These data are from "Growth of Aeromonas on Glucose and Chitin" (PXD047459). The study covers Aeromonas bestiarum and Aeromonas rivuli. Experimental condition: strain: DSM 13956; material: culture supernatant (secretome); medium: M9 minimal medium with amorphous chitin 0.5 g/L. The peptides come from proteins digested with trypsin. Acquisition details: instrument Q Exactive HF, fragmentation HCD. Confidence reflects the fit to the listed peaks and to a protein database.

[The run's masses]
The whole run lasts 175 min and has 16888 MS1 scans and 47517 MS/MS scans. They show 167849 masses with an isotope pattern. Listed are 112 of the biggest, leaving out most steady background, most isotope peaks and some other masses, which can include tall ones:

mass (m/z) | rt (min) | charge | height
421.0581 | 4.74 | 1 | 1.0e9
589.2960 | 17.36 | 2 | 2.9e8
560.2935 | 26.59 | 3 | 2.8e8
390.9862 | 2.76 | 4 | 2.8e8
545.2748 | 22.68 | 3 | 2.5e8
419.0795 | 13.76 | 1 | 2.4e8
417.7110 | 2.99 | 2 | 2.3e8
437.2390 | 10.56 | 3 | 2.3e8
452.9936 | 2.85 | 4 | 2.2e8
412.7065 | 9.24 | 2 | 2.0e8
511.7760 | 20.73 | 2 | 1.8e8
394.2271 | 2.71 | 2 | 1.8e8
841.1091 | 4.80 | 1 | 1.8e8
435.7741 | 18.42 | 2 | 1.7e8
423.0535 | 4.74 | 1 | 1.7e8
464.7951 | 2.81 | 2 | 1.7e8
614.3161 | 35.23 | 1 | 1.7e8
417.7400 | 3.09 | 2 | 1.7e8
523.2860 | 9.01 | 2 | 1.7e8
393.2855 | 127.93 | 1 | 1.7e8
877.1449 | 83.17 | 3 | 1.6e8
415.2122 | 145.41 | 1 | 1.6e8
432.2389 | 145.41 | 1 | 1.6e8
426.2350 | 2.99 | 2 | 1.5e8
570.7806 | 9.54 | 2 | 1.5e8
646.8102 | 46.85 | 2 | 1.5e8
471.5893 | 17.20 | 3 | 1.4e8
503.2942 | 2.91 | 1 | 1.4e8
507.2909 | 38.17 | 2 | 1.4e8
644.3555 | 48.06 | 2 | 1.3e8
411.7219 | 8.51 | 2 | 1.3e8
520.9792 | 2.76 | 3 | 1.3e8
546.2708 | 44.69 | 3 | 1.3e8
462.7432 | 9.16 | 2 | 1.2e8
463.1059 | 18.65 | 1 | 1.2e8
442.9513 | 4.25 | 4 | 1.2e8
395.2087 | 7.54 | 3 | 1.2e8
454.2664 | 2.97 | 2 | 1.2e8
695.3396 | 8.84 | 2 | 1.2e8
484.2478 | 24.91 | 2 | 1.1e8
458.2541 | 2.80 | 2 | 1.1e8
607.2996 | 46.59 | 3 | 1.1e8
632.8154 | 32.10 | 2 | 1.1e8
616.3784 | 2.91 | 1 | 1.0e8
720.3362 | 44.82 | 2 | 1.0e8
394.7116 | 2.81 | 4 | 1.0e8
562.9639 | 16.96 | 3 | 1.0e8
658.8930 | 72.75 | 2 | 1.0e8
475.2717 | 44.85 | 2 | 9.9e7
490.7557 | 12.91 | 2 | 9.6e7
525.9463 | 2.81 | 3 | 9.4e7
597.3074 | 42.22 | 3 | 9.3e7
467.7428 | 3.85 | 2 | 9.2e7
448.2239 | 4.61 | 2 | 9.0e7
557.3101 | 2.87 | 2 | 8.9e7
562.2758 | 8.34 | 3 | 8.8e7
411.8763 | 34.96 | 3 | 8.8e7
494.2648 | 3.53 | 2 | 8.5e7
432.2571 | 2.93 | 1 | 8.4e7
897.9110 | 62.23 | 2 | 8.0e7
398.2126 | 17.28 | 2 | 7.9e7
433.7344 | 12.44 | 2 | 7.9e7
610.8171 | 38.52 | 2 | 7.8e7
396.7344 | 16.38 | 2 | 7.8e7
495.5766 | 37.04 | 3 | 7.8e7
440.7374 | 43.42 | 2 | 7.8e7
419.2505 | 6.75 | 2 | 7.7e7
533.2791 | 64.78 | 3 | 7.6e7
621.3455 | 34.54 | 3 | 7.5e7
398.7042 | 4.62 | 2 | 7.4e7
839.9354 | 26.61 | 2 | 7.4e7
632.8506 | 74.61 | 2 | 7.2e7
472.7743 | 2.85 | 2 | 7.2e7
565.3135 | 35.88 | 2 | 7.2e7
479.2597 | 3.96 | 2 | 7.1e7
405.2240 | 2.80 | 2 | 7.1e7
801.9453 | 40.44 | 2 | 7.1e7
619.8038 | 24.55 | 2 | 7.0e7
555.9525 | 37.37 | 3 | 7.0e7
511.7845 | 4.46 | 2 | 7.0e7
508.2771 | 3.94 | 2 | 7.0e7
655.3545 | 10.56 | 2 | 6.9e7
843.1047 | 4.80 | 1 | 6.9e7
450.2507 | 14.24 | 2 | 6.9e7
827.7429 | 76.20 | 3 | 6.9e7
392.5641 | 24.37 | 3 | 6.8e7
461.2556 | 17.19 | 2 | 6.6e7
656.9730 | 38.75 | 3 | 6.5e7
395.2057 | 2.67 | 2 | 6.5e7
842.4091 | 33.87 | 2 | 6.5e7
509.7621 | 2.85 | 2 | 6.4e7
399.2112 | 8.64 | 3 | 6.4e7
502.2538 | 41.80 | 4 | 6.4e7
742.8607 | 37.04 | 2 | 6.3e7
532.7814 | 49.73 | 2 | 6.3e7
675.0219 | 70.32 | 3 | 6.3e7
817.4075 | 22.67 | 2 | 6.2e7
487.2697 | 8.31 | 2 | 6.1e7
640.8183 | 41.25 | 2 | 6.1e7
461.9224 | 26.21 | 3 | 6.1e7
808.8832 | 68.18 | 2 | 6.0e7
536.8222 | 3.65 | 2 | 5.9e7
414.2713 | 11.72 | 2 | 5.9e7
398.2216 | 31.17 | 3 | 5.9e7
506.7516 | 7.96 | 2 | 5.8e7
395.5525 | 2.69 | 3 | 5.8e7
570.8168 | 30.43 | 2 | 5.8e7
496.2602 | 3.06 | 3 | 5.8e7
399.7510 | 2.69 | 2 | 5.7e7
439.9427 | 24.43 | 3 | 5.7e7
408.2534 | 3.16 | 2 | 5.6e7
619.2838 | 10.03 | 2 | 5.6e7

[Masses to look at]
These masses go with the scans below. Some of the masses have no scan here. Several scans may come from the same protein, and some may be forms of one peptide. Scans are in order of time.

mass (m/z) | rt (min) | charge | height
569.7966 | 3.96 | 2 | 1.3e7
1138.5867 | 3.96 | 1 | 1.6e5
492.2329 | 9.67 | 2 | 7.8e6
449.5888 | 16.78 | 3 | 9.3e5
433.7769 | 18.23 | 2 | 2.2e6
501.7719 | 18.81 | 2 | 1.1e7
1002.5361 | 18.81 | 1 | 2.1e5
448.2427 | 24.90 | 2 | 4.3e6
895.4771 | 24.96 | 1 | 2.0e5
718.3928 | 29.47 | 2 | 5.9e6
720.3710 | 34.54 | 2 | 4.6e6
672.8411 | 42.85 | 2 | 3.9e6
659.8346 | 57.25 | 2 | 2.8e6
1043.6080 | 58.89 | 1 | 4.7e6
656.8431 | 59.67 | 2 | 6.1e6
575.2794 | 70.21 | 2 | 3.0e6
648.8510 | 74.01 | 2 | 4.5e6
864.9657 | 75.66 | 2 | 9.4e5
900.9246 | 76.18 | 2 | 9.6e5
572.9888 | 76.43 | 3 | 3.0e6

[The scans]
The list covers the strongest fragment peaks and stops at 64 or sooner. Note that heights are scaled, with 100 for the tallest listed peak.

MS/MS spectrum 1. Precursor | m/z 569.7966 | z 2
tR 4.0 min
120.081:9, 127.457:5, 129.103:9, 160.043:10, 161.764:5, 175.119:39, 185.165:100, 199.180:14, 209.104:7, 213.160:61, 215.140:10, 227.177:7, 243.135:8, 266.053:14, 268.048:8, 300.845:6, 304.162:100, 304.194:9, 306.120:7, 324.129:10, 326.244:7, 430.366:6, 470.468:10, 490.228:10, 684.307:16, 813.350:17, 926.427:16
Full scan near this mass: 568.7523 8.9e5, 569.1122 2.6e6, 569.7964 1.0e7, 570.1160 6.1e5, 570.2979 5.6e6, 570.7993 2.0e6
Peptide candidates:
* VLIEGHADER | 99%
Marked peaks: 304.162 [y2+], 185.165 [a2+], 213.160 [b2+], 175.119 [y1+], 813.350 [y7+], 926.427 [y8+], 684.307 [y6+], 199.180 [internal LI-CO], 324.129 [internal EGH], 215.140 [internal IE-CO], 490.228 [y4+], 243.135 [internal IE], 209.104 [internal HA], 326.244 [b3+], 306.120 [internal EGH-H2O], 227.177 [internal LI]

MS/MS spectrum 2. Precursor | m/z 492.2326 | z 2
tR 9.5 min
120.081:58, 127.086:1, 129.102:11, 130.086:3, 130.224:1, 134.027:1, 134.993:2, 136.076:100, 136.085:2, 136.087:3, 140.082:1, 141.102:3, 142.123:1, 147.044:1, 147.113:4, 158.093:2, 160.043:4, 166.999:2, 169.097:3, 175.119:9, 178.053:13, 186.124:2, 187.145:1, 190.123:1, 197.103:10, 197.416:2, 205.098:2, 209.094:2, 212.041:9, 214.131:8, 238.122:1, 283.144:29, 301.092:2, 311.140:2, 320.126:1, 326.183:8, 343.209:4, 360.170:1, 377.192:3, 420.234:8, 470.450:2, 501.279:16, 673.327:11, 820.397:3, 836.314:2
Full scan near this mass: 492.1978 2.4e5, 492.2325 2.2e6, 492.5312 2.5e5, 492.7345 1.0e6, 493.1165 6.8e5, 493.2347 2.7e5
Peptide candidates:
* YFGDSAPAR | 75%
Marked peaks: 136.076 [Y immonium], 120.081 [F immonium], 283.144 [a2+], 501.279 [y5+], 673.327 [y7+], 175.119 [y1+], 326.183 [y3-NH3+], 343.209 [y3+], 169.097 [internal AP], 820.397 [y8+], 141.102 [internal AP-CO], 311.140 [b2+], 158.093 [y1-NH3+], 205.098 [internal FG], 320.126 [internal FGD]

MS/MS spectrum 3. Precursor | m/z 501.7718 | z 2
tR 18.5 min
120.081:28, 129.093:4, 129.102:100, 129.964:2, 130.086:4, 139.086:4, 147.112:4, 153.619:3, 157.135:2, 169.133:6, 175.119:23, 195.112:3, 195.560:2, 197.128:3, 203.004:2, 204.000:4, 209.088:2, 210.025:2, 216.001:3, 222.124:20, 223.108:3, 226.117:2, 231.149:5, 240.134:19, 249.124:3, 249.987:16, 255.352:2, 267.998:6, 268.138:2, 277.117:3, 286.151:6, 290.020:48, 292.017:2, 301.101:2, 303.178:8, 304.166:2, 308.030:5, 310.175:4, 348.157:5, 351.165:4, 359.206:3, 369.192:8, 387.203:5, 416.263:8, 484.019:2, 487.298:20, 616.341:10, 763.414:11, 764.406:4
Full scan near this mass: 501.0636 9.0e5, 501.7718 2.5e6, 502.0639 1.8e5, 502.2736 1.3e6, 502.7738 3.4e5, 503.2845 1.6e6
Peptide candidates:
* (pyro)-QKFEALQR | 99%
Marked peaks: 120.081 [F immonium], 175.119 [y1+], 222.124 [b2-H2O+], 487.298 [y4+], 240.134 [b2+], 763.414 [y6+], 616.341 [y5+], 303.178 [y2+], 369.192 [b3-H2O+], 416.263 [y3+], 286.151 [y2-NH3+], 348.157 [internal FEA], 387.203 [b3+], 223.108 [b2-NH3+], 359.206 [a3+]

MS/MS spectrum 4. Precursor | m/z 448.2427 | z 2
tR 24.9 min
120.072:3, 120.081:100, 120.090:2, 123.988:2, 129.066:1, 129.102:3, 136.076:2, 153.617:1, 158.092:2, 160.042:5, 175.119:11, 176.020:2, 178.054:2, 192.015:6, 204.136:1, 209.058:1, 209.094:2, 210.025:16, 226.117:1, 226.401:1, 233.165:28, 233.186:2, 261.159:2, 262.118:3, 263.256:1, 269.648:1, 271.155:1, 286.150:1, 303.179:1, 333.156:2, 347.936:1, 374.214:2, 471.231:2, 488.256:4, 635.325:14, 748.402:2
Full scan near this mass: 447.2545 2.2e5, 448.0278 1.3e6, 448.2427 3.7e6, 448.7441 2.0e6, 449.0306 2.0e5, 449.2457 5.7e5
Peptide candidates:
* FIFNAQR | 99%
Marked peaks: 120.081 [F immonium], 233.165 [a2+], 635.325 [y5+], 175.119 [y1+], 488.256 [y4+], 262.118 [internal FN], 261.159 [b2+], 748.402 [y6+], 158.092 [y1-NH3+], 333.156 [internal FNA], 374.214 [y3+], 471.231 [y4-NH3+], 286.150 [y2-NH3+], 303.179 [y2+]

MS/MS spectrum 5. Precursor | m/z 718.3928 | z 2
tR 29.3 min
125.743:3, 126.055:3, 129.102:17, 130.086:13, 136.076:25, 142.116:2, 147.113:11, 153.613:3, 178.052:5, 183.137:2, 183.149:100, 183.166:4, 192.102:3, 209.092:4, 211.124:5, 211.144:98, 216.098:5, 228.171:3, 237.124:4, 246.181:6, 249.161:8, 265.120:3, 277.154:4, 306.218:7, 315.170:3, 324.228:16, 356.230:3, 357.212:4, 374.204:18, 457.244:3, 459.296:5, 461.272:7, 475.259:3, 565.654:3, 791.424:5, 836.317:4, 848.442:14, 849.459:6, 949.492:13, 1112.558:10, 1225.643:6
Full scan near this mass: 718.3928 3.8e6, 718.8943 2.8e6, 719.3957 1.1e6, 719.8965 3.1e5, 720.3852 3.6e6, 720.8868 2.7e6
Peptide candidates:
* LPIYTGGATTSQVK | 60%
* LPLYTGGATTSQVK | 35%
These differ only by I and L, which have the same mass.
Marked peaks, assuming the first: 183.149 [a2+], 211.144 [b2+], 136.076 [Y immonium], 129.102 [y1-H2O+], 324.228 [b3+], 848.442 [y9+], 949.492 [y10+], 130.086 [y1-NH3+], 147.113 [y1+], 1112.558 [y11+], 249.161 [internal IY-CO], 461.272 [y4+], 306.218 [b3-H2O+], 1225.643 [y12+], 246.181 [y2+], 791.424 [y8+], 216.098 [internal SQ], 277.154 [internal IY], 357.212 [y3-NH3+], 237.124 [internal YT-CO], 356.230 [y3-H2O+], 228.171 [y2-H2O+], 265.120 [internal YT]

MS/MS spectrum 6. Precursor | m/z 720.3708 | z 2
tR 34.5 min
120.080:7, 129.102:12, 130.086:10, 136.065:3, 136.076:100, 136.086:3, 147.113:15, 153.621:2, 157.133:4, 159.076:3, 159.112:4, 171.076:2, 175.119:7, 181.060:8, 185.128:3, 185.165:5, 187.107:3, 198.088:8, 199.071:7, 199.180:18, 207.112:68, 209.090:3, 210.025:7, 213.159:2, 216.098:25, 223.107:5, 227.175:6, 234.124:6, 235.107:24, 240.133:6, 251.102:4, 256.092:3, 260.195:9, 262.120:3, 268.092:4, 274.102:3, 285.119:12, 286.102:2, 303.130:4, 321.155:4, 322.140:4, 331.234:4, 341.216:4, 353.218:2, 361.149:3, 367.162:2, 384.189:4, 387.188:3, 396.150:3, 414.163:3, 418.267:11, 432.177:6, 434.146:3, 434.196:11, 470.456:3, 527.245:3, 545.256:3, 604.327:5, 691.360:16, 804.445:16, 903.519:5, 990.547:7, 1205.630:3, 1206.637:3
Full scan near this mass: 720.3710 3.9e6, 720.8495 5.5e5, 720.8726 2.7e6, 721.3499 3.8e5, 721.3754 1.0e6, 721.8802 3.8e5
Peptide candidates:
* AYSQSVISADSALK | 99%
Marked peaks: 136.076 [Y immonium], 207.112 [a2+], 216.098 [internal SQ], 235.107 [b2+], 804.445 [y8+], 691.360 [y7+], 147.113 [y1+], 285.119 [internal SQS-H2O], 129.102 [y1-H2O+], 418.267 [y4+], 130.086 [y1-NH3+], 260.195 [y2+], 198.088 [internal SQ-H2O], 990.547 [y10+], 604.327 [y6+], 185.165 [internal VI-CO], 903.519 [y9+], 223.107 [internal YS-CO], 251.102 [internal YS], 331.234 [y3+], 157.133 [internal AL-CO], 303.130 [internal SQS], 159.112 [internal SV-CO], 322.140 [b3+], 159.076 [internal SA], 274.102 [internal SAD], 185.128 [internal AL], 187.107 [internal SV], 1206.637 [y12+ isotope], 387.188 [internal ISAD], 1205.630 [y12+], 256.092 [internal SAD-H2O], 213.159 [internal VI]

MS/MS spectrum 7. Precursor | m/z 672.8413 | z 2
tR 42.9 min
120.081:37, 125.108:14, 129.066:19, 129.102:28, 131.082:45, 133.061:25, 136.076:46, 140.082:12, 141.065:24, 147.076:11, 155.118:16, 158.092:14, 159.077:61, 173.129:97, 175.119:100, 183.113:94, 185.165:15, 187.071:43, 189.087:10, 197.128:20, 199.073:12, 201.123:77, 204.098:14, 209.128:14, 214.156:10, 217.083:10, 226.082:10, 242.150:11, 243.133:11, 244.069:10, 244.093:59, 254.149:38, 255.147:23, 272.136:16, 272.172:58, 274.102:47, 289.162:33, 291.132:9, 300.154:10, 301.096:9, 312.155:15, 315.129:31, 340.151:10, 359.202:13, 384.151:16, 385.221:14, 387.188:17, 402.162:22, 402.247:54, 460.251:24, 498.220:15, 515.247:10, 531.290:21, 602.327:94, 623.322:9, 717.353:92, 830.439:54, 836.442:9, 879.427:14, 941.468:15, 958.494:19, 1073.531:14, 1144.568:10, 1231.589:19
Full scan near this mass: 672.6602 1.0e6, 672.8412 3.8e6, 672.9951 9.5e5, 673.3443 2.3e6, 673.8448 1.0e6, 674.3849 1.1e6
Peptide candidates:
* ISADQIDAEINR | 99%
Marked peaks: 175.119 [y1+], 173.129 [a2+], 183.113 [b2-H2O+], 602.327 [y5+], 717.353 [y6+], 201.123 [b2+], 159.077 [internal SA], 244.093 [internal DQ], 402.247 [y3+], 830.439 [y7+], 274.102 [internal SAD], 131.082 [internal SA-CO], 187.071 [internal AD], 254.149 [b3-H2O+], 289.162 [y2+], 315.129 [internal ADQ], 141.065 [internal SA-H2O], 402.162 [internal SADQ], 531.290 [y4+], 958.494 [y8+], 1231.589 [y11+], 387.188 [b4+], 272.136 [y2-NH3+], 498.220 [b5-NH3+], 941.468 [y8-NH3+], 385.221 [y3-NH3+], 158.092 [y1-NH3+], 1073.531 [y9+], 243.133 [internal EI], 242.150 [internal QI], 1144.568 [y10+], 214.156 [internal QI-CO], 515.247 [b5+], 300.154 [internal IDA]

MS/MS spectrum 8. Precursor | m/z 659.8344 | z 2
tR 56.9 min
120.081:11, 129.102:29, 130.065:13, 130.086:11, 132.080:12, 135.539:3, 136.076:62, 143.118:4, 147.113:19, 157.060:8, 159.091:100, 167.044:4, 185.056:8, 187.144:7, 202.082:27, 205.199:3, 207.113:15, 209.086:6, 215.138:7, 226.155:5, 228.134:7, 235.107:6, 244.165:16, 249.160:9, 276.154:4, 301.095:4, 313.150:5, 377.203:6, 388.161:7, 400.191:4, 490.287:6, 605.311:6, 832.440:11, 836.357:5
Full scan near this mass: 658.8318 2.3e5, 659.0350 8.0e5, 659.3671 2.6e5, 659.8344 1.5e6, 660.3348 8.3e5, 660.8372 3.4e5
Peptide candidates:
* SNWVNLDLTEK | 98%
Marked peaks: 159.091 [W immonium], 129.102 [y1-H2O+], 202.082 [b2+], 147.113 [y1+], 832.440 [y7+], 130.086 [y1-NH3+], 185.056 [b2-NH3+], 228.134 [internal NL], 187.144 [internal LT-CO], 388.161 [b3+], 215.138 [internal LT], 377.203 [y3+], 490.287 [y4+], 605.311 [y5+], 276.154 [y2+]

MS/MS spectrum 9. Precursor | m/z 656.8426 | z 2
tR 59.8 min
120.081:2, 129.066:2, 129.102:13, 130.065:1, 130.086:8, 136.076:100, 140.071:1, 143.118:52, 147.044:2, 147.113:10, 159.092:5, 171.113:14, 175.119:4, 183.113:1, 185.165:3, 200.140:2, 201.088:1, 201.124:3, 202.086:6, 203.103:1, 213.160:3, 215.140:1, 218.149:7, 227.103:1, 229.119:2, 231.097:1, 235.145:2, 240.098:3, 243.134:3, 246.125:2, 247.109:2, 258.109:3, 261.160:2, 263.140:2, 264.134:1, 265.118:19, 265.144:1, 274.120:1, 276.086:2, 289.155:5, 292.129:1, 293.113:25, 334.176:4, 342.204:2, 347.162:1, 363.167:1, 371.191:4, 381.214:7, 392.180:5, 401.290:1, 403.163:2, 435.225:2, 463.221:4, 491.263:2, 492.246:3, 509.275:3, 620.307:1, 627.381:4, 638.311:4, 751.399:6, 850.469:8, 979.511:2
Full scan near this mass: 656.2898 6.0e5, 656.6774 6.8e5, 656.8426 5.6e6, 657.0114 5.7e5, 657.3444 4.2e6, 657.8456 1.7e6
Peptide candidates:
* AVYEVIEQYAK | 99%
Marked peaks: 136.076 [Y immonium], 143.118 [a2+], 293.113 [internal YE], 265.118 [internal YE-CO], 171.113 [b2+], 129.102 [y1-H2O+], 147.113 [y1+], 130.086 [y1-NH3+], 850.469 [y7+], 381.214 [y3+], 218.149 [y2+], 751.399 [y6+], 392.180 [internal VYE], 334.176 [b3+], 371.191 [internal IEQ], 463.221 [b4+], 638.311 [y5+], 258.109 [internal EQ], 240.098 [internal EQ-H2O], 243.134 [internal IE], 185.165 [internal VI-CO], 492.246 [y4-NH3+], 201.124 [y2-NH3+], 213.160 [internal VI], 509.275 [y4+], 235.145 [internal VY-CO], 200.140 [y2-H2O+], 229.119 [internal EV], 491.263 [y4-H2O+], 263.140 [internal VY], 342.204 [internal EVI], 435.225 [a4+], 979.511 [y8+], 292.129 [internal QY], 363.167 [internal QYA], 620.307 [y5-H2O+], 215.140 [internal IE-CO], 264.134 [internal QY-CO]

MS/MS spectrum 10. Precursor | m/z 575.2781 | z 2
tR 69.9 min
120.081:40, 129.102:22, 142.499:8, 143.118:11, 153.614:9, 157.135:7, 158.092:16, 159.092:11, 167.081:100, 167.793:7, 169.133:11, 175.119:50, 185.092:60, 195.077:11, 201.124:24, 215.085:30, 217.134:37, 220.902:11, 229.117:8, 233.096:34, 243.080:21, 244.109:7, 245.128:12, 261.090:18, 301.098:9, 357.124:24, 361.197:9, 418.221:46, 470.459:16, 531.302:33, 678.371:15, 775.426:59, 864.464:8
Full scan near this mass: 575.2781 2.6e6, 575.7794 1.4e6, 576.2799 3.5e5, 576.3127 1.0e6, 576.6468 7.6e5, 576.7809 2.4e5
Peptide candidates:
* EMNPFLGWR | 99%
Marked peaks: 775.426 [y6+], 175.119 [y1+], 418.221 [y3+], 120.081 [F immonium], 217.134 [internal PF-CO], 233.096 [a2+], 531.302 [y4+], 357.124 [b3-H2O+], 243.080 [b2-H2O+], 261.090 [b2+], 158.092 [y1-NH3+], 678.371 [y5+], 245.128 [internal PF], 159.092 [W immonium], 361.197 [y2+], 244.109 [internal GW]

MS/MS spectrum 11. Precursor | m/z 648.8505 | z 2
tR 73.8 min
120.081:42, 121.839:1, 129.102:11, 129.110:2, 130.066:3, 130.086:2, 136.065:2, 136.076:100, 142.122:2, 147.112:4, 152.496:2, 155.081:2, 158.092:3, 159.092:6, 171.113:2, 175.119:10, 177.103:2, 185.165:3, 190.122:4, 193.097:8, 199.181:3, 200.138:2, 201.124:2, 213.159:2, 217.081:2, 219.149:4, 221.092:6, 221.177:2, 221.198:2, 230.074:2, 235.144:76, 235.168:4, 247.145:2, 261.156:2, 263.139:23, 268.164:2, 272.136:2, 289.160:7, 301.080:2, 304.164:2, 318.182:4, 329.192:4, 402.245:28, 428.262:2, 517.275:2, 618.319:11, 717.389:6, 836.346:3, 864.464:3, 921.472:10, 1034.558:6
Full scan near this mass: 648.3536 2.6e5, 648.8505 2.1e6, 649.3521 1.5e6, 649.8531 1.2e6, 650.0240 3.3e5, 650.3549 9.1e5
Peptide candidates:
* YVLGFVTDIGGR | 99%
Marked peaks: 136.076 [Y immonium], 235.144 [a2+], 120.081 [F immonium], 402.245 [y4+], 263.139 [b2+], 618.319 [y6+], 175.119 [y1+], 921.472 [y9+], 289.160 [y3+], 1034.558 [y10+], 717.389 [y7+], 318.182 [internal LGF], 219.149 [internal FV-CO], 864.464 [y8+], 185.165 [internal VL-CO], 158.092 [y1-NH3+], 201.124 [internal VT], 247.145 [internal FV], 213.159 [internal VL], 517.275 [y5+], 171.113 [internal LG], 272.136 [y3-NH3+], 304.164 [internal GFV], 217.081 [internal TD]

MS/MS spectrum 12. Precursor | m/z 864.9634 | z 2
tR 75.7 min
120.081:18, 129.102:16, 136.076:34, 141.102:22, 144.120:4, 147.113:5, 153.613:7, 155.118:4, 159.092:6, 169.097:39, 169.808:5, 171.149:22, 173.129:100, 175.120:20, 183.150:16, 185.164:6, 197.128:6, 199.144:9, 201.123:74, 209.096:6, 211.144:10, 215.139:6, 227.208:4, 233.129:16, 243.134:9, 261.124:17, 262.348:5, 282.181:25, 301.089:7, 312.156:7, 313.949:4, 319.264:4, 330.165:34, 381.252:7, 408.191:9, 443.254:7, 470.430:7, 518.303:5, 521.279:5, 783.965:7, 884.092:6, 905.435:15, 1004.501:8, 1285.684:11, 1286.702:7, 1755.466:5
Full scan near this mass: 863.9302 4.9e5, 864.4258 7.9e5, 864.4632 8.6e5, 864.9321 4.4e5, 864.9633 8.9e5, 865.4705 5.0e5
Peptide candidates:
* SLELPAIVGTNDITER with an M+1 precursor | 90%
Marked peaks: 173.129 [a2+], 201.123 [b2+], 169.097 [internal PA], 330.165 [b3+], 282.181 [internal LPA], 141.102 [internal PA-CO], 175.120 [y1+], 183.150 [internal LP-CO], 905.435 [y8+], 1285.684 [y12+], 211.144 [internal LP], 243.134 [internal LE], 1004.501 [y9+], 381.252 [internal PAIV], 312.156 [b3-H2O+], 443.254 [b4+], 197.128 [internal IT-H2O], 215.139 [internal IT], 518.303 [y4+]

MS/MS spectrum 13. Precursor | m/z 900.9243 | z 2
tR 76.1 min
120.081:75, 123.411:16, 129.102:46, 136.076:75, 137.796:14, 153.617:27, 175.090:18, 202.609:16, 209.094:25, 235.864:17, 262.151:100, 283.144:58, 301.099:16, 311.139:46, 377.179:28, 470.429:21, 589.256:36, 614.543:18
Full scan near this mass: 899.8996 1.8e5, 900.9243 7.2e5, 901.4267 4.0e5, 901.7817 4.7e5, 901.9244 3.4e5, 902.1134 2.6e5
Peptide candidates:
* YFVEN(deam)GVGFVVPDDSR | 45%
Marked peaks: 262.151 [y2+], 120.081 [F immonium], 136.076 [Y immonium], 283.144 [a2+], 311.139 [b2+], 589.256 [y5+], 377.179 [y3+]

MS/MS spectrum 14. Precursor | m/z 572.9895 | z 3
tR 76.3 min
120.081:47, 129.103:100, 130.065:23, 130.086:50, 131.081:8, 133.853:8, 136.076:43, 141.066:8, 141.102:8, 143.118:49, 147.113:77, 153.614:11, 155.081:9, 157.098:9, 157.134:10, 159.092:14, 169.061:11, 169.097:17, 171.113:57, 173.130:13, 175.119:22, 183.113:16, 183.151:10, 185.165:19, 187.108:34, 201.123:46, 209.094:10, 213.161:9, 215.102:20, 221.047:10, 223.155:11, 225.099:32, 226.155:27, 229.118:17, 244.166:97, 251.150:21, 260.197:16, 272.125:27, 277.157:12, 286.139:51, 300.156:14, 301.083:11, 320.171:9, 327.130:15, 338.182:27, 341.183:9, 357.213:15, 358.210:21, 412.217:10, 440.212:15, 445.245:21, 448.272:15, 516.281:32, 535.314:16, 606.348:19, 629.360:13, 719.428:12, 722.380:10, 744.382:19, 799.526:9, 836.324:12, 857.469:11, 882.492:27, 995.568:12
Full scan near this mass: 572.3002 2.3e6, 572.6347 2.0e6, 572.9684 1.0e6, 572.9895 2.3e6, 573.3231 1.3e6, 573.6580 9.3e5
Peptide candidates:
* LGDVLSHLYLASSTLK | 99%
Marked peaks: 129.103 [y1-H2O+], 147.113 [y1+], 171.113 [b2+], 286.139 [b3+], 130.086 [y1-NH3+], 143.118 [a2+], 136.076 [Y immonium], 272.125 [internal GDV], 338.182 [internal LSH], 882.492 [y8+], 606.348 [y6+], 260.197 [y2+], 535.314 [y5+], 448.272 [y4+], 995.568 [y9+], 719.428 [y7+], 722.380 [b7+], 320.171 [internal LSH-H2O]

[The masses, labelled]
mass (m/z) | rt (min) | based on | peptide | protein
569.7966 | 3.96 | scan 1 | VLIEGHADER | pal
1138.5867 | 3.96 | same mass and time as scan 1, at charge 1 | VLIEGHADER | pal
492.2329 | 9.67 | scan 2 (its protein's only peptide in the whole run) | YFGDSAPAR (uncertain) | RidA family protein (A0AAP4JE46), if the peptide is right (rests on one peptide)
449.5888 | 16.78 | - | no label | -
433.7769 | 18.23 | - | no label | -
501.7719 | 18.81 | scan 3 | (pyro)-QKFEALQR | pal
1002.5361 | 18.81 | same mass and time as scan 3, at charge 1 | (pyro)-QKFEALQR | pal
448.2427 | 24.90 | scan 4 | FIFNAQR | rnr
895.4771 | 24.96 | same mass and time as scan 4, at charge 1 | FIFNAQR | rnr
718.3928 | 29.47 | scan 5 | LPIYTGGATTSQVK (I or L uncertain) | tolC
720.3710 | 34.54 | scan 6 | AYSQSVISADSALK | tolC
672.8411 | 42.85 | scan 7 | ISADQIDAEINR | ptsI
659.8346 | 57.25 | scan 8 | SNWVNLDLTEK | tolC
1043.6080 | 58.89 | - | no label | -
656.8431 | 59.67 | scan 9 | AVYEVIEQYAK | ptsI
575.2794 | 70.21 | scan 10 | EMNPFLGWR | ptsI
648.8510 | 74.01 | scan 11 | YVLGFVTDIGGR | ptsI
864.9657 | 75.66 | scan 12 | SLELPAIVGTNDITER with an M+1 precursor | ptsI
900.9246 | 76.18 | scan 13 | YFVEN(deam)GVGFVVPDDSR (only a guess) | rnr, if the peptide is right
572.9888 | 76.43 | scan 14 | LGDVLSHLYLASSTLK | Acyl-coenzyme A dehydrogenase (A0AAW7I941)

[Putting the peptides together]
- Scans 1 and 3: 2 peptides of Peptidoglycan-associated protein (pal, A0AAW7HZV1, Aeromonas bestiarum). These scans cover residues 61-68 and 104-113 of its 174 residues.
- Scans 5, 6 and 8: 3 peptides of Outer membrane channel protein TolC (tolC, A0AA42UFH4, Aeromonas caviae). These scans cover residues 97-107, 302-315 and 355-368 of its 441 residues.
- Scans 7, 9, 10, 11 and 12: 5 peptides of Phosphoenolpyruvate-protein phosphotransferase (ptsI, A0AAW7HUM1, Aeromonas bestiarum). These scans cover residues 31-42, 103-113, 175-186, 196-211 and 350-358 of its 575 residues.